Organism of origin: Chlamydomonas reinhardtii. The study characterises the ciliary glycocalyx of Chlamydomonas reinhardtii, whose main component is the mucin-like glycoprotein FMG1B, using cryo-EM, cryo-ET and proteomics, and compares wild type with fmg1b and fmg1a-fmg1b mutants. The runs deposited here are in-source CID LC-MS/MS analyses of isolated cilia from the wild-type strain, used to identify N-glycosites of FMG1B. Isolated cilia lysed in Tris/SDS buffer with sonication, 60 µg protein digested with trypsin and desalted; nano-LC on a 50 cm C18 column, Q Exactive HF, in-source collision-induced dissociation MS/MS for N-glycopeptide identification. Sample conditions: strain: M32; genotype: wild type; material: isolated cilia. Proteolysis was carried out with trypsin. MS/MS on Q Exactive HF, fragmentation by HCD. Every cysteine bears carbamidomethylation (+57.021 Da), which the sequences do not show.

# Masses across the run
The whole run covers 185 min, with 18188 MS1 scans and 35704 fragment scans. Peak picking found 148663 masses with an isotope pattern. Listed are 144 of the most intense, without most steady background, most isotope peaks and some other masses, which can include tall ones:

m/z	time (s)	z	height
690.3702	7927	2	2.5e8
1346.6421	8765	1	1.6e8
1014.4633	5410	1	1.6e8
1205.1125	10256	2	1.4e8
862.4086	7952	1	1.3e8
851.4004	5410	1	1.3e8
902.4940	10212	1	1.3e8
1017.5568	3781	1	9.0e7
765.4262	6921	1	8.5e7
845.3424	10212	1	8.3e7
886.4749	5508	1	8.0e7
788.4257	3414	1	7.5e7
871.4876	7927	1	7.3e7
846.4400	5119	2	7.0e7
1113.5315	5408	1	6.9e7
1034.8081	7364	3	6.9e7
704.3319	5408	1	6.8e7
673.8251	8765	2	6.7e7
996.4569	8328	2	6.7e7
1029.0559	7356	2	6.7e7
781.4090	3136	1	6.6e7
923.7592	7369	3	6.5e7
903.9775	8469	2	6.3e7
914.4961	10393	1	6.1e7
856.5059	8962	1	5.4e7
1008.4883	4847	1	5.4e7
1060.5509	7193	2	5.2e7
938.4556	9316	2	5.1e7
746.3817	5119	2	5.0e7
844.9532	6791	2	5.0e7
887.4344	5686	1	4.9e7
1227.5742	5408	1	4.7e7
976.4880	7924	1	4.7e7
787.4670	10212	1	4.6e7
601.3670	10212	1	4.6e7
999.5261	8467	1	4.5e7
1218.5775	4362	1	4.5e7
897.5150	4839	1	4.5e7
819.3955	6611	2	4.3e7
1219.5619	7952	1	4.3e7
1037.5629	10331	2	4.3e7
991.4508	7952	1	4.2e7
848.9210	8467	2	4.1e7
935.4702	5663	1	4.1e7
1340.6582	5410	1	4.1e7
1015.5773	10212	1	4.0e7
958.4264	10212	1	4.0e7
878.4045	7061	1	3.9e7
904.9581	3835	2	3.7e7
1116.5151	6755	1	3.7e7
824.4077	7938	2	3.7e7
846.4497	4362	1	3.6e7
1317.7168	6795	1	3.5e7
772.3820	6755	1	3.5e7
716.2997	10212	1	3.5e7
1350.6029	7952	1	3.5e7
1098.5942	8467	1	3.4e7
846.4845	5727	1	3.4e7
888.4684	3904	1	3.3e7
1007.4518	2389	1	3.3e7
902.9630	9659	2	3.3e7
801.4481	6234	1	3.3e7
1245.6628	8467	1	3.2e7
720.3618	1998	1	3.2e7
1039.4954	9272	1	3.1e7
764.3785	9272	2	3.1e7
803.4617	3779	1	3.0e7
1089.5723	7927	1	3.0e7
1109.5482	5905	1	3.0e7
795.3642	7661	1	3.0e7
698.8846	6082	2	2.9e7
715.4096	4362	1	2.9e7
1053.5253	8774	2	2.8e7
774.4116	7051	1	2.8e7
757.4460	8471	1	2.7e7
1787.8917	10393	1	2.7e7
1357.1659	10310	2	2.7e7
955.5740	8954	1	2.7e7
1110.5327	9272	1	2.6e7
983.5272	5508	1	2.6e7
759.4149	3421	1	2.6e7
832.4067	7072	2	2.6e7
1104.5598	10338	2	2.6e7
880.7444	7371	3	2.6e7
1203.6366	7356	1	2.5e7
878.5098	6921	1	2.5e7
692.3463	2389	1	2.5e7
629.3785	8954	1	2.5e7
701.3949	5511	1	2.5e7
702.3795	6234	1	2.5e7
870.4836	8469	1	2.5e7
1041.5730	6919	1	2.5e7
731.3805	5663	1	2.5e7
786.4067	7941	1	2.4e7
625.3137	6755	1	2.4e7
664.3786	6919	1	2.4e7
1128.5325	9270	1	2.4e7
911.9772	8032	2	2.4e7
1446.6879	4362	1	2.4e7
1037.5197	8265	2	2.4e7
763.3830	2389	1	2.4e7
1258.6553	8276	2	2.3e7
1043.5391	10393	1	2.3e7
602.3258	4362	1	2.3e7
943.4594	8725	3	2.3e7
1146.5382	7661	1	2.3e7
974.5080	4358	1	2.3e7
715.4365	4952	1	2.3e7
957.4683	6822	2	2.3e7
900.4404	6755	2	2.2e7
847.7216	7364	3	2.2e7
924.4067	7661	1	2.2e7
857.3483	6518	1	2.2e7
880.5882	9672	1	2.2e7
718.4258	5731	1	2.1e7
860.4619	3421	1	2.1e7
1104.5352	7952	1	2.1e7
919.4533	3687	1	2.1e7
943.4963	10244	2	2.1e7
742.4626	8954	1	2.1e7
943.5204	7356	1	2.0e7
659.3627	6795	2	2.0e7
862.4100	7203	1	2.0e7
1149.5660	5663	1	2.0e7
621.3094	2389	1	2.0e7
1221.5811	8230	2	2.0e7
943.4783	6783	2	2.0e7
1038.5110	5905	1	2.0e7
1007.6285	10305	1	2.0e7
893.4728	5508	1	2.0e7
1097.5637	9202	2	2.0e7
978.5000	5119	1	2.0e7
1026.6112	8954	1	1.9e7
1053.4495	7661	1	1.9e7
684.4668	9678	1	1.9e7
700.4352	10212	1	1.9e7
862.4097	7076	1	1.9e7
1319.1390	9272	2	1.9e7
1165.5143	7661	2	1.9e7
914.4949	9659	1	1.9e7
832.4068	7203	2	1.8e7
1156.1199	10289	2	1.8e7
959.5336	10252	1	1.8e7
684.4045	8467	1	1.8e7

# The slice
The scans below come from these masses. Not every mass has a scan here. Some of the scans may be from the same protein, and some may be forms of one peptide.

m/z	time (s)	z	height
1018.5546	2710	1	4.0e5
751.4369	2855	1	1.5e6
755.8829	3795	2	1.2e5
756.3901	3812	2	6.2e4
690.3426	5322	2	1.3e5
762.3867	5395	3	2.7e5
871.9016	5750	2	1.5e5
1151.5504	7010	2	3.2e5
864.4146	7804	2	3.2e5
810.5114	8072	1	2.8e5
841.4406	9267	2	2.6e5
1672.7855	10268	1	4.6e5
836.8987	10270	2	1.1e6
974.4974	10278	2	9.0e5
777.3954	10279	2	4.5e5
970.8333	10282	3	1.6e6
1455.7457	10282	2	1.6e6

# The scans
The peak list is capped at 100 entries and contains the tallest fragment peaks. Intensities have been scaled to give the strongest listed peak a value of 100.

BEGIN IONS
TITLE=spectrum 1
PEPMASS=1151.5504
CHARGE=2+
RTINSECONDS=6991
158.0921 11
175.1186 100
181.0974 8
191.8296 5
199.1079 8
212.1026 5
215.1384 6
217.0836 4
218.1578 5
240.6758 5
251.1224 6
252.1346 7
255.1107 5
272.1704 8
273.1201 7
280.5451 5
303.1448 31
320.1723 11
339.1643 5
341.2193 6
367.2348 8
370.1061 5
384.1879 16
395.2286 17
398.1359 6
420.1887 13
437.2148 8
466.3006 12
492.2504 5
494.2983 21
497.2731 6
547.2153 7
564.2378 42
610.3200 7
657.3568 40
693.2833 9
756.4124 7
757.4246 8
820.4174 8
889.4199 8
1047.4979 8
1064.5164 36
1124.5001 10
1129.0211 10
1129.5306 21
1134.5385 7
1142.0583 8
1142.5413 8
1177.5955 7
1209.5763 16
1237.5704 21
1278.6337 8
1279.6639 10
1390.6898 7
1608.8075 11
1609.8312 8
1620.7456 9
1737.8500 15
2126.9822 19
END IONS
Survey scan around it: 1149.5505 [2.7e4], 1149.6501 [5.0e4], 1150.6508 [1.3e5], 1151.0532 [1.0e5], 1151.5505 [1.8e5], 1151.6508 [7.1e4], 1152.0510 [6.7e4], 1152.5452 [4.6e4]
Best candidate: YREDETTQTLPTANIMFDR as its M+1 isotope
Chance of being right: 99%
Protein: Flagellar radial spoke protein 3 (RSP3, P12759)
Identified fragments: 158.09 y1-NH3, 175.12 y1, 181.10 internal PT-H2O, 199.11 internal PT, 215.14 internal TL, 273.12 y2-NH3, 303.14 b2-NH3, 320.17 b2, 384.19 internal PTAN, 420.19 y3-NH3, 437.21 y3, 497.27 internal PTANI, 547.22 b4-NH3, 564.24 b4, 693.28 b5, 1047.50 y9-NH3, 1064.52 y9, 1124.50 b9, 1142.54 prec-NH3²⁺, 1177.60 y10, 1209.58 a10, 1237.57 b10, 1278.63 y11, 1608.81 y14, 1620.75 b14, 1737.85 y15, 2126.98 b18

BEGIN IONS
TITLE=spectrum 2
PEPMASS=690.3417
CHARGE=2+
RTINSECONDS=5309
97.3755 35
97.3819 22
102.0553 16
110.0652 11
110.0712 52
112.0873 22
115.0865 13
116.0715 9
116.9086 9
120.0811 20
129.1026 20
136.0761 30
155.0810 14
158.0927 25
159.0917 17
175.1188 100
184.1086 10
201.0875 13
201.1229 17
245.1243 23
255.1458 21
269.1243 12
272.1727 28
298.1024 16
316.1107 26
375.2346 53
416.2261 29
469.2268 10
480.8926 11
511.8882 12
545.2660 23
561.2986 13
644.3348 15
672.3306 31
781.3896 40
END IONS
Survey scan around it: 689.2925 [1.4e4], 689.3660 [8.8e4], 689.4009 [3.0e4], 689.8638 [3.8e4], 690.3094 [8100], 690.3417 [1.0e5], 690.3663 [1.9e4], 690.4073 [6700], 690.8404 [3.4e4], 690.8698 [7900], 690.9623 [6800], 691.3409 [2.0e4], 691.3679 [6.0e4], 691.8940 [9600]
Best candidate: SGGPNSVHVEGSPR
Chance of being right: 90%
Protein: GMP synthase [glutamine-hydrolyzing] (CHLRE_02g092900v5, Q84UB2)
Identified fragments: 102.06 immonium E, 110.07 immonium H, 112.09 immonium R-NH3, 155.08 internal GP, 158.09 y1-NH3, 175.12 y1, 255.15 y2-NH3, 269.12 internal GPN, 272.17 y2, 416.23 y4, 545.27 y5, 644.33 y6, 781.39 y7

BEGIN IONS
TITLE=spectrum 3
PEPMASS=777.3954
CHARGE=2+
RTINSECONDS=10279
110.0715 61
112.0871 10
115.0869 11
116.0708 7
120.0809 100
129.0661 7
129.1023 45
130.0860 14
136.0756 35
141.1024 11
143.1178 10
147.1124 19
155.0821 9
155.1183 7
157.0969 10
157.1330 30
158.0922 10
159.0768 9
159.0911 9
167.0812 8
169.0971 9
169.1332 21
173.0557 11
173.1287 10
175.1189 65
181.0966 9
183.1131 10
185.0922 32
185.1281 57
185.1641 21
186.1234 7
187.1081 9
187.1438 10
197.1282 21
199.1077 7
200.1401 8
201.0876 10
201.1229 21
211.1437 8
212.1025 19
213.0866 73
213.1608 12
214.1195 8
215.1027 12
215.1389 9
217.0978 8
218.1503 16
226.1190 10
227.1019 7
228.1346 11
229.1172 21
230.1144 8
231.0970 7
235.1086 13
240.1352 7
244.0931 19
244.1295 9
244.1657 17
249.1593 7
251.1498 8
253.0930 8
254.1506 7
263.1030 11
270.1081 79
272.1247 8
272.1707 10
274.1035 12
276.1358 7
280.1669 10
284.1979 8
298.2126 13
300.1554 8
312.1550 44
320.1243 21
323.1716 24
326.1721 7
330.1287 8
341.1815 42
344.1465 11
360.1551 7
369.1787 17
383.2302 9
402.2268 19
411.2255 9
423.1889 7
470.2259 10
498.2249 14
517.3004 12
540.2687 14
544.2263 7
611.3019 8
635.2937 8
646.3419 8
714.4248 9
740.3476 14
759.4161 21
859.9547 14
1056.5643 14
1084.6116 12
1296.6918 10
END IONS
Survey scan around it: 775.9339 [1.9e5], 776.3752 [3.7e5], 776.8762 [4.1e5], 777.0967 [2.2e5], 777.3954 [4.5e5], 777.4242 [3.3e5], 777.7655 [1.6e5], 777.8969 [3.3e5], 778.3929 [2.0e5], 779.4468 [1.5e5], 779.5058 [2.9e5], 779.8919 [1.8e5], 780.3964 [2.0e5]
Best candidate: PDGVEPVDVEAEVAK
Chance of being right: 99%
Protein: Flagellar radial spoke protein 3 (RSP3, P12759)
Identified fragments: 129.10 y1-H2O, 130.09 y1-NH3, 147.11 y1, 185.09 a2, 200.14 y2-H2O, 201.12 y2-NH3, 213.09 b2, 218.15 y2, 270.11 b3, 341.18 a4, 369.18 b4, 470.23 a5, 498.22 b5, 517.30 y5, 646.34 y6, 1056.56 y10

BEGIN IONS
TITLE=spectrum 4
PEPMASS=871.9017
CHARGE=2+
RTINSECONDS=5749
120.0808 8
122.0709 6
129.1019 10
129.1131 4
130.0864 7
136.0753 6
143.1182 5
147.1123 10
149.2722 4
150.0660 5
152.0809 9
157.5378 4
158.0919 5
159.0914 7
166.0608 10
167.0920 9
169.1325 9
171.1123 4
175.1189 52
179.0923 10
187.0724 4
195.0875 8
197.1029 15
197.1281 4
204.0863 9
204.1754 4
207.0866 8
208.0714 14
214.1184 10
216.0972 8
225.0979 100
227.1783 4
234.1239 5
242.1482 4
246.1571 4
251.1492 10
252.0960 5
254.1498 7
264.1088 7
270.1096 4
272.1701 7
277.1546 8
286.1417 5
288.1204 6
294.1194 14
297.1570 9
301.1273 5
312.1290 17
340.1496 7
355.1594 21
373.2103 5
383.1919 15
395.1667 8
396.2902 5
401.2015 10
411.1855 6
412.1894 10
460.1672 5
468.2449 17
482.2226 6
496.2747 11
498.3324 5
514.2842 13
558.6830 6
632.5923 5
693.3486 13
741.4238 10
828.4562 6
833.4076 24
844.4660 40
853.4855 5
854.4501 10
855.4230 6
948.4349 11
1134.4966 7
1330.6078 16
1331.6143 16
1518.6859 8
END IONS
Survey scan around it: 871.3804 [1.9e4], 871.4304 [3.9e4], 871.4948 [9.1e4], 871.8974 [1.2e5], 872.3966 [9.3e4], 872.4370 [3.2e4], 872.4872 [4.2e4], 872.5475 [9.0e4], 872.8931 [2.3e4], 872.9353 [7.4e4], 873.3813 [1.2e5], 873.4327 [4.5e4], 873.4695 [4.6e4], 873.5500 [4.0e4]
Best candidate: SHSTPVADDWNWTAR
Chance of being right: 99%
Protein: Uncharacterized protein (CHLRE_16g669900v5, A8JB52)
Identified fragments: 129.11 immonium R, 158.09 y1-NH3, 159.09 immonium W, 175.12 y1, 197.10 a2, 207.09 b2-H2O, 225.10 b2, 246.16 y2, 286.14 internal STP, 294.12 b3-H2O, 312.13 b3, 383.19 internal PVAD, 395.17 b4-H2O, 833.41 y6, 948.43 y7, 1134.50 y9, 1330.61 y11, 1331.61 y11+i, 1518.69 y13

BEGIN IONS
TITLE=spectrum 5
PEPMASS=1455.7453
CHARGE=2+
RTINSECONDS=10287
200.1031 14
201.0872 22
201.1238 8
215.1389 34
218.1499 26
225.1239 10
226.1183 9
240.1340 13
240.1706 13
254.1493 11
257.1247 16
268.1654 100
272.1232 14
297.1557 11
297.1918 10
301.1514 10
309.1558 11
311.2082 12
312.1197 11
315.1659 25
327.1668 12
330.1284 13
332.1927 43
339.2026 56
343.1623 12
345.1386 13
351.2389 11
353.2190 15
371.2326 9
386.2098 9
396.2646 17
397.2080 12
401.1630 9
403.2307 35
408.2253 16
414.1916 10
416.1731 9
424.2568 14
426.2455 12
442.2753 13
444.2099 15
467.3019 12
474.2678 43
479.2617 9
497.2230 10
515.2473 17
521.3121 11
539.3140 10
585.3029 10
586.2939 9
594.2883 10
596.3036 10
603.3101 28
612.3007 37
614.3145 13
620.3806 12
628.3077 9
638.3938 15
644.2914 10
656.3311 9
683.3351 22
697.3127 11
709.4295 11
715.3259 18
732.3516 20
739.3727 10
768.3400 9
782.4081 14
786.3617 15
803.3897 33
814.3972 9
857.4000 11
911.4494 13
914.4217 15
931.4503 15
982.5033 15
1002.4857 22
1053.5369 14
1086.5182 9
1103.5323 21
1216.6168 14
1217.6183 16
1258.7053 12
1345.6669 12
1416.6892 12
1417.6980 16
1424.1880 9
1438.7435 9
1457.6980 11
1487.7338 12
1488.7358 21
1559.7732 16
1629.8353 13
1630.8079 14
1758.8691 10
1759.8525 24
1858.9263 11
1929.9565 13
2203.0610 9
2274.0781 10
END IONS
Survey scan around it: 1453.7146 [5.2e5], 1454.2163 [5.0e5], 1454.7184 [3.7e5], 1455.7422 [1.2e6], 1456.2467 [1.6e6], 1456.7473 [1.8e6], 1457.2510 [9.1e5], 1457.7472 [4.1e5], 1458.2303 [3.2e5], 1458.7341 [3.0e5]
Best candidate: ELKPAVASADAVEAAAAELTAQAEEAANAK
Chance of being right: 99%
Protein: Flagellar radial spoke protein 3 (RSP3, P12759)
Identified fragments: 200.10 internal AQ, 201.09 internal EA, 201.12 y2-NH3, 215.14 a2, 218.15 y2, 225.12 b2-H2O, 257.12 internal AAN, 268.17 internal PAV, 272.12 internal EAA, 297.19 internal KPA, 301.15 internal TAQ, 312.12 internal AEE-H2O, 315.17 y3-NH3, 330.13 internal AEE, 332.19 y3, 339.20 internal PAVA, 343.16 internal EAAA, 345.14 internal ASAD, 353.22 b3-H2O, 371.23 b3, 403.23 y4, 474.27 y5, 521.31 b5-H2O, 539.31 b5, 585.30 y6-H2O, 603.31 y6, 620.38 b6-H2O, 638.39 b6, 709.43 b7, 715.33 y7-NH3, 732.35 y7, 739.37 b16-NH3²⁺, 786.36 y8-NH3, 803.39 y8, 914.42 y9-NH3, 931.45 y9, 1002.49 y10, 1086.52 y11-NH3, 1103.53 y11, 1216.62 y12, 1217.62 y12+i, 1345.67 y13, 1416.69 y14, 1417.70 y14+i, 1487.73 y15, 1488.74 y15+i, 1758.87 y18

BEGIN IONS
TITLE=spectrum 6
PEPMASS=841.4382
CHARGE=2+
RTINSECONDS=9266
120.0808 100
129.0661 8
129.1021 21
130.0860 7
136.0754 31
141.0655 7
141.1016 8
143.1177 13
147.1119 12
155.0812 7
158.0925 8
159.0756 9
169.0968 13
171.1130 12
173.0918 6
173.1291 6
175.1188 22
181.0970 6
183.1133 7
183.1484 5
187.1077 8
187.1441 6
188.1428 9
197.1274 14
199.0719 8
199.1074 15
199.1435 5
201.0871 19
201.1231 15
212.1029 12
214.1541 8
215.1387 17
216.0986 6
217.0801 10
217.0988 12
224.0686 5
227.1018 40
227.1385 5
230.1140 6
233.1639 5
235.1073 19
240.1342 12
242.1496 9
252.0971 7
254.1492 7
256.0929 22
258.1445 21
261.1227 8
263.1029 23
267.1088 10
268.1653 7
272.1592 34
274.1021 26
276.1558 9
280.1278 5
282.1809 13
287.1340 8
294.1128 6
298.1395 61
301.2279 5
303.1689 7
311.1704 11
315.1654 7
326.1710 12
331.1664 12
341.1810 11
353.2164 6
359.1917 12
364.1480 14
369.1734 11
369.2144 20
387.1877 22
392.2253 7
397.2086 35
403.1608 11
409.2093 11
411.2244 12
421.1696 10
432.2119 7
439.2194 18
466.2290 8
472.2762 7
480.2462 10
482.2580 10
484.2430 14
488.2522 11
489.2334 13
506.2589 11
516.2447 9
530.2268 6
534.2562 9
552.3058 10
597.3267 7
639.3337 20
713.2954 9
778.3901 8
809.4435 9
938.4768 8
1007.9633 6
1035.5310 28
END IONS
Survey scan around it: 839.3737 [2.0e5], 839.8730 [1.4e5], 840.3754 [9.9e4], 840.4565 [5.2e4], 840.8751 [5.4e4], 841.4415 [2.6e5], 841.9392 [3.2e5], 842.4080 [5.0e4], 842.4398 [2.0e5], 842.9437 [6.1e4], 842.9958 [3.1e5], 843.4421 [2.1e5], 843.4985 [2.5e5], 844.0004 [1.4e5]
Best candidate: FDTGLIPEAVSLYEK
Chance of being right: 99%
Protein: Intraflagellar transport protein component IFT52 (Q944U2)
Identified fragments: 120.08 immonium F, 129.10 y1-H2O, 130.09 y1-NH3, 136.08 immonium Y, 147.11 y1, 235.11 a2, 254.15 internal TGL-H2O, 256.09 internal DTG-H2O, 258.14 y2-H2O, 263.10 b2, 272.16 internal TGL, 274.10 internal DTG, 276.16 y2, 280.13 internal PEA-H2O, 298.14 internal PEA, 364.15 b3, 387.19 internal DTGL, 397.21 internal PEAV, 403.16 b4-H2O, 411.22 internal IPEA, 421.17 b4, 439.22 y3, 484.24 internal PEAVS, 506.26 a5, 516.24 b5-H2O, 534.26 b5, 552.31 y4, 597.33 internal PEAVSL, 639.33 y5, 809.44 y7, 938.48 y8, 1035.53 y9

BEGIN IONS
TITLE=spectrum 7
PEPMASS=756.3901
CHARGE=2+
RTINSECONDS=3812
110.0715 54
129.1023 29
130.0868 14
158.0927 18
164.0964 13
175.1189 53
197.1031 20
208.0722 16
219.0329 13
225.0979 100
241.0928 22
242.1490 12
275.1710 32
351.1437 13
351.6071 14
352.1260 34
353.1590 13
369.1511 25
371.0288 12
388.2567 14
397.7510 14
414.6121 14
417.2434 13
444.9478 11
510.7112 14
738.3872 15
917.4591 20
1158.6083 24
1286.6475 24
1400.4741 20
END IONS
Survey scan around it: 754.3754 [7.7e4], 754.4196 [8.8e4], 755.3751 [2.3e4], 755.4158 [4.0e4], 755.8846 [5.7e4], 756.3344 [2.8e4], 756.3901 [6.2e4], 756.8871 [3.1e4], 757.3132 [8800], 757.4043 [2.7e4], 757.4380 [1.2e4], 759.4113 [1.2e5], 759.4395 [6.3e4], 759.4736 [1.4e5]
Best candidate: SHQGAIVAIENSER as its M+1 isotope
Chance of being right: 80%
Competing matches: something else (confidence 20%)
Protein: GMP synthase [glutamine-hydrolyzing] (CHLRE_02g092900v5, Q84UB2), if the peptide is right
Identified fragments: 110.07 immonium H, 158.09 y1-NH3, 175.12 y1, 197.10 a2, 225.10 b2, 242.15 internal GAI, 353.16 b3, 917.46 y8, 1158.61 y11, 1286.65 y12

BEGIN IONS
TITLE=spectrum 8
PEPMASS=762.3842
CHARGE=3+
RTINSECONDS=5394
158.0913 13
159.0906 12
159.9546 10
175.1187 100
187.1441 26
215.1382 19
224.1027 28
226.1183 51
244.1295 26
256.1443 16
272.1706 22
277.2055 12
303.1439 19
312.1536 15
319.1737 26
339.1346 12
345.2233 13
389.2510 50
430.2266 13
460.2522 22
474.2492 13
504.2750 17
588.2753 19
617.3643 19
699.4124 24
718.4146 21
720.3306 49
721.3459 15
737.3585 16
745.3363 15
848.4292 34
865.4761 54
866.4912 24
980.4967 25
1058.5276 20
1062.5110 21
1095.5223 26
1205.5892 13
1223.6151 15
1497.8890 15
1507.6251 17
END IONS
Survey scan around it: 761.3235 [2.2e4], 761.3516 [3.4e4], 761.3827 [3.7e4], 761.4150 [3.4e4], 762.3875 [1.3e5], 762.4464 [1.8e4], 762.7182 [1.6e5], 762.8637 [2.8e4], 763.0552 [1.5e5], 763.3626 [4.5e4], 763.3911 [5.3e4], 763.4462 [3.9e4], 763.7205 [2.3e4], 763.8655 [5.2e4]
Best candidate: STYRPDKVDKDDFTLDTLR
Chance of being right: 99%
Protein: Intraflagellar transport protein component IFT52 (Q944U2)
Identified fragments: 158.09 y1-NH3, 175.12 y1, 187.14 internal TL-CO, 215.14 internal TL, 244.13 y4-NH3²⁺, 389.25 y3, 474.25 b8²⁺, 504.28 y4, 588.28 b5-NH3, 617.36 y5, 718.41 y6, 720.33 b6, 848.43 b7, 865.48 y7, 980.50 y8, 1062.51 b9, 1095.52 y9, 1223.62 y10

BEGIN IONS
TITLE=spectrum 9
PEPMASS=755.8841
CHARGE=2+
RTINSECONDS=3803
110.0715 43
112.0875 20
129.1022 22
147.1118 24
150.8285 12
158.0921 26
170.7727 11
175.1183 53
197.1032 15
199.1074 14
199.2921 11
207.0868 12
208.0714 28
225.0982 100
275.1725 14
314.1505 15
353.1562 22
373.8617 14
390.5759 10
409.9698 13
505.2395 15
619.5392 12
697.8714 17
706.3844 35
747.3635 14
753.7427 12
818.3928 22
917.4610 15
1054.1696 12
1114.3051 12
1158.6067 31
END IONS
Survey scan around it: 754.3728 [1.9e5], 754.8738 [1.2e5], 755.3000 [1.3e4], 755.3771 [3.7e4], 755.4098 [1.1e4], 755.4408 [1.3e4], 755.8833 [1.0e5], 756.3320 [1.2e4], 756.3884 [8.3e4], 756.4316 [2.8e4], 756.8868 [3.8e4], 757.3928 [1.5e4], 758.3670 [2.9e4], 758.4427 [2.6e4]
Best candidate: SHQGAIVAIENSER
Chance of being right: 99%
Protein: GMP synthase [glutamine-hydrolyzing] (CHLRE_02g092900v5, Q84UB2)
Identified fragments: 110.07 immonium H, 112.09 immonium R-NH3, 158.09 y1-NH3, 175.12 y1, 197.10 a2, 207.09 b2-H2O, 225.10 b2, 353.16 b3, 505.24 y4, 747.36 y6, 818.39 y7, 917.46 y8, 1158.61 y11

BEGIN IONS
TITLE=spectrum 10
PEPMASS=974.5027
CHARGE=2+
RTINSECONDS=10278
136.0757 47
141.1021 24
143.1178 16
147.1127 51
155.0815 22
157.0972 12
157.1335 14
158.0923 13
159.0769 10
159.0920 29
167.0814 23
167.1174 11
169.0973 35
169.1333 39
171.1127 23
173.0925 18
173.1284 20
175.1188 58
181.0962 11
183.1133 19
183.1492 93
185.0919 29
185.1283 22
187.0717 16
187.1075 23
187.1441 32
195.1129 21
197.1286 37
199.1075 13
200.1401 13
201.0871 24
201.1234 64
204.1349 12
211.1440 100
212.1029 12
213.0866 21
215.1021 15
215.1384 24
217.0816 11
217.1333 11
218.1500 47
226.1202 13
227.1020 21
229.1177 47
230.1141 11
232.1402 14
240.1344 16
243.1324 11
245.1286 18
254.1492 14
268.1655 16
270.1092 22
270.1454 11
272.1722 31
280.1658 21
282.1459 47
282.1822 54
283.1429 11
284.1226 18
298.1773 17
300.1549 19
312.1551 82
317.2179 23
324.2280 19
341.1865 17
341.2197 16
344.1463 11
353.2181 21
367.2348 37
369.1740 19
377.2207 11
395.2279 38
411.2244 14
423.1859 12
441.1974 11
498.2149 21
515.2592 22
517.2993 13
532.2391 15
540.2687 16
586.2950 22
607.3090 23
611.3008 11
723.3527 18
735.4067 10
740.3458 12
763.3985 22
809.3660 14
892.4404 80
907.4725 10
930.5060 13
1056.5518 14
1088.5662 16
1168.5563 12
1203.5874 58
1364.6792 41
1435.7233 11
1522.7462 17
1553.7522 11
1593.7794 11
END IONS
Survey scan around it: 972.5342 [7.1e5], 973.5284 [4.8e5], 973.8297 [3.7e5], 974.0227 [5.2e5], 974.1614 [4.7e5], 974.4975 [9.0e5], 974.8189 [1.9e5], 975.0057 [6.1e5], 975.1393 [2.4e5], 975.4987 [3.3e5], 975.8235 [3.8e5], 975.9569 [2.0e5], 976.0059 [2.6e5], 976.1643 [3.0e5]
Against scan 3, the neutral mass is about 394.21 Da heavier. Shared peaks include that scan's y1, y2, y5 and y10. Shifted by that mass: that scan's b2 to 607.31 (b6 here), b4 to 763.40 (b8 here), b5 to 892.44 (b9 here).
Best candidate: PPSLPDGVEPVDVEAEVAK
Chance of being right: 99%
Protein: Flagellar radial spoke protein 3 (RSP3, P12759)
Identified fragments: 147.11 y1, 167.12 a2, 195.11 b2, 200.14 y2-H2O, 201.12 y2-NH3, 218.15 y2, 254.15 a3, 270.11 internal PDG, 280.17 internal PSL-H2O, 282.15 b3, 298.18 internal PSL, 300.15 internal VEA, 312.16 internal PVD, 317.22 y3, 344.15 internal DVE, 367.23 a4, 369.17 internal PDGV, 377.22 b4-H2O, 395.23 b4, 411.22 internal PVDV, 441.20 internal EPVD, 517.30 y5, 540.27 internal PVDVE, 607.31 b6, 611.30 internal PVDVEA, 735.41 a8, 763.40 b8, 892.44 b9, 1056.55 y10, 1088.57 b11, 1203.59 b12

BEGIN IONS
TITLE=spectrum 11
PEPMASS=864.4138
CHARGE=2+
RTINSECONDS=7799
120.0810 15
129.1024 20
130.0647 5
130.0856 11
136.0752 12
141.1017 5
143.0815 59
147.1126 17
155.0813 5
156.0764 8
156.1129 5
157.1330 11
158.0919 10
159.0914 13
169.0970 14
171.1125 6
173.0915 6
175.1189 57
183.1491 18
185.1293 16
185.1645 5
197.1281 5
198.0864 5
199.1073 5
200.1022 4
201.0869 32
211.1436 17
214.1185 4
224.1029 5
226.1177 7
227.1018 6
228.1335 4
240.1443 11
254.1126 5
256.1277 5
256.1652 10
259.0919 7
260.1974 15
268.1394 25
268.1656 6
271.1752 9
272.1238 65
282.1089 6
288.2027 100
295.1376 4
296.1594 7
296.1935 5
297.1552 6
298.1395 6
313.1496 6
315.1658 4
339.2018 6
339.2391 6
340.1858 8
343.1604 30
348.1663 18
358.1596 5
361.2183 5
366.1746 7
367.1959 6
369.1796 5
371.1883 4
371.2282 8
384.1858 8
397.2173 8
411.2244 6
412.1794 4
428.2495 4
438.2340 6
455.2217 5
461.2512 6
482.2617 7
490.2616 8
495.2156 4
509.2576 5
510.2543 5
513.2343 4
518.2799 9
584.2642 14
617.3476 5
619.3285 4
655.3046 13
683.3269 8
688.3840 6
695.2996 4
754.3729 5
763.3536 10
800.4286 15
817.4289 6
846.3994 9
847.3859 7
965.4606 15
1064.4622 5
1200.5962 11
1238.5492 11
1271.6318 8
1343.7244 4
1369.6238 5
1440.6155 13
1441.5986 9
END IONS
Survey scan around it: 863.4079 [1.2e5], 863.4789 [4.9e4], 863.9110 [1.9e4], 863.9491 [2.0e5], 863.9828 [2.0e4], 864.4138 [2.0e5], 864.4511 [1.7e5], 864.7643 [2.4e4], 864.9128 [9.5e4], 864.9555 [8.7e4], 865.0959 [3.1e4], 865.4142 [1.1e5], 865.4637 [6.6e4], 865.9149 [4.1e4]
Best candidate: (-17.03)-QRPLWWDSADSDIR
Chance of being right: 90%
Protein: Sulfatase N-terminal domain-containing protein (CHLRE_04g226050v5, A0A2K3DUM3)
Identified fragments: 158.09 y1-NH3, 159.09 immonium W, 175.12 y1, 240.14 a2, 268.14 b2, 271.18 y2-NH3, 288.20 y2, 348.17 b3-NH3, 461.25 b4-NH3, 490.26 y4, 763.35 y7, 965.46 b7, 1064.46 y9, 1238.55 b10, 1440.62 b12

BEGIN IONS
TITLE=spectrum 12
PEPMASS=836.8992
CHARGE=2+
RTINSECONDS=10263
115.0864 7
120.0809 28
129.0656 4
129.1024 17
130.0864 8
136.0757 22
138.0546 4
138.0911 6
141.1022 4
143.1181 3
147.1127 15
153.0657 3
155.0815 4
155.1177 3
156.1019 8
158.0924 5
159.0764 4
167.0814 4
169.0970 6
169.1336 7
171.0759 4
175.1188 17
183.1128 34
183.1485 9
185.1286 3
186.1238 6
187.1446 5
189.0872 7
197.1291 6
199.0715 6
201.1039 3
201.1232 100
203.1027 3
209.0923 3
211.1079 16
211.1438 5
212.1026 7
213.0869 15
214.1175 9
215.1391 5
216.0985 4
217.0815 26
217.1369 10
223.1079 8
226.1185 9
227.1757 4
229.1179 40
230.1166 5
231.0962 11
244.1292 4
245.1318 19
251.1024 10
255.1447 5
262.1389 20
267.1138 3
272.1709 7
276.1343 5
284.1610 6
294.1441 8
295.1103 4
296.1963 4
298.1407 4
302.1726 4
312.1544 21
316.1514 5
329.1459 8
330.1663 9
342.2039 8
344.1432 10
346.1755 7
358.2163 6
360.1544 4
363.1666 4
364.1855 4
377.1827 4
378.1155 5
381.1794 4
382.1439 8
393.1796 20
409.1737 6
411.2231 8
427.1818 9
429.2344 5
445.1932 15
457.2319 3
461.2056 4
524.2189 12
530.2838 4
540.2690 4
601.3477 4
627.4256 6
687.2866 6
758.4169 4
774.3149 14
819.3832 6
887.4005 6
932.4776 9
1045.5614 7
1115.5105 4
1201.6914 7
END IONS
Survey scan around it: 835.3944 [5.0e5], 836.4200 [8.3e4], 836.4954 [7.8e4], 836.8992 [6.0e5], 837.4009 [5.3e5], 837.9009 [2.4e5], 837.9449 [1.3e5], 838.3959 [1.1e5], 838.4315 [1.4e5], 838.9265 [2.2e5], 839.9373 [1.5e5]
Best candidate: EVTDIDILSYMMDK
Chance of being right: 99%
Protein: Flagellar radial spoke protein 3 (RSP3, P12759)
Identified fragments: 129.10 y1-H2O, 130.09 y1-NH3, 136.08 immonium Y, 147.11 y1, 201.12 a2, 211.11 b2-H2O, 229.12 b2, 244.13 y2-H2O, 262.14 y2, 298.14 internal VTD-H2O, 302.17 a3, 312.15 b3-H2O, 316.15 internal VTD, 330.17 b3, 342.20 internal IDI, 344.14 internal DID, 346.18 internal LSY-H2O, 364.19 internal LSY, 378.12 internal MMD, 382.14 internal SYM, 393.18 y3, 427.18 b4-H2O, 429.23 internal VTDI, 445.19 b4, 457.23 internal DIDI, 524.22 y4, 540.27 b5-H2O, 687.29 y5, 774.31 y6, 887.40 y7, 1115.51 y9

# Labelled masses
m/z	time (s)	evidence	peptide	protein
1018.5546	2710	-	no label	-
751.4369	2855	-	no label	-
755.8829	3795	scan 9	SHQGAIVAIENSER	GMP synthase [glutamine-hydrolyzing] (Q84UB2)
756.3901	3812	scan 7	SHQGAIVAIENSER as its M+1 isotope (uncertain)	GMP synthase [glutamine-hydrolyzing] (Q84UB2), if the peptide is right
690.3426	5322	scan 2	SGGPNSVHVEGSPR	GMP synthase [glutamine-hydrolyzing] (Q84UB2)
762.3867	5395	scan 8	STYRPDKVDKDDFTLDTLR	Intraflagellar transport protein component IFT52 (Q944U2)
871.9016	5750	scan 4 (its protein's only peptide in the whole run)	SHSTPVADDWNWTAR	Uncharacterized protein (A8JB52) (rests on one peptide)
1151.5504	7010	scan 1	YREDETTQTLPTANIMFDR as its M+1 isotope	RSP3
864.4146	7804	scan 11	(-17.03)-QRPLWWDSADSDIR	Sulfatase N-terminal domain-containing protein (A0A2K3DUM3)
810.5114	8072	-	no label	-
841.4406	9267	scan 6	FDTGLIPEAVSLYEK	Intraflagellar transport protein component IFT52 (Q944U2)
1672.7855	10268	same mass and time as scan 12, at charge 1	EVTDIDILSYMMDK	RSP3
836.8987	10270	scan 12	EVTDIDILSYMMDK	RSP3
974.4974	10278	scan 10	PPSLPDGVEPVDVEAEVAK	RSP3
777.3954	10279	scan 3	PDGVEPVDVEAEVAK	RSP3
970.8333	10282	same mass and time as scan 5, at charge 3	ELKPAVASADAVEAAAAELTAQAEEAANAK	RSP3
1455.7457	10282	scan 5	ELKPAVASADAVEAAAAELTAQAEEAANAK	RSP3

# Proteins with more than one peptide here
- Scans 1, 3, 5, 10 and 12: 5 peptides of Flagellar radial spoke protein 3 (RSP3, P12759). These scans cover residues 27-45, 361-390, 439-457 and 469-482 of its 516 residues.
- Scans 2 and 9: 2 peptides of GMP synthase [glutamine-hydrolyzing] (CHLRE_02g092900v5, Q84UB2). These scans cover residues 59-72 and 160-173 of its 535 residues. Scan 7 may belong here too.
- Scans 6 and 8: 2 peptides of Intraflagellar transport protein component IFT52 (Q944U2). These scans cover residues 36-54 and 307-321 of its 454 residues.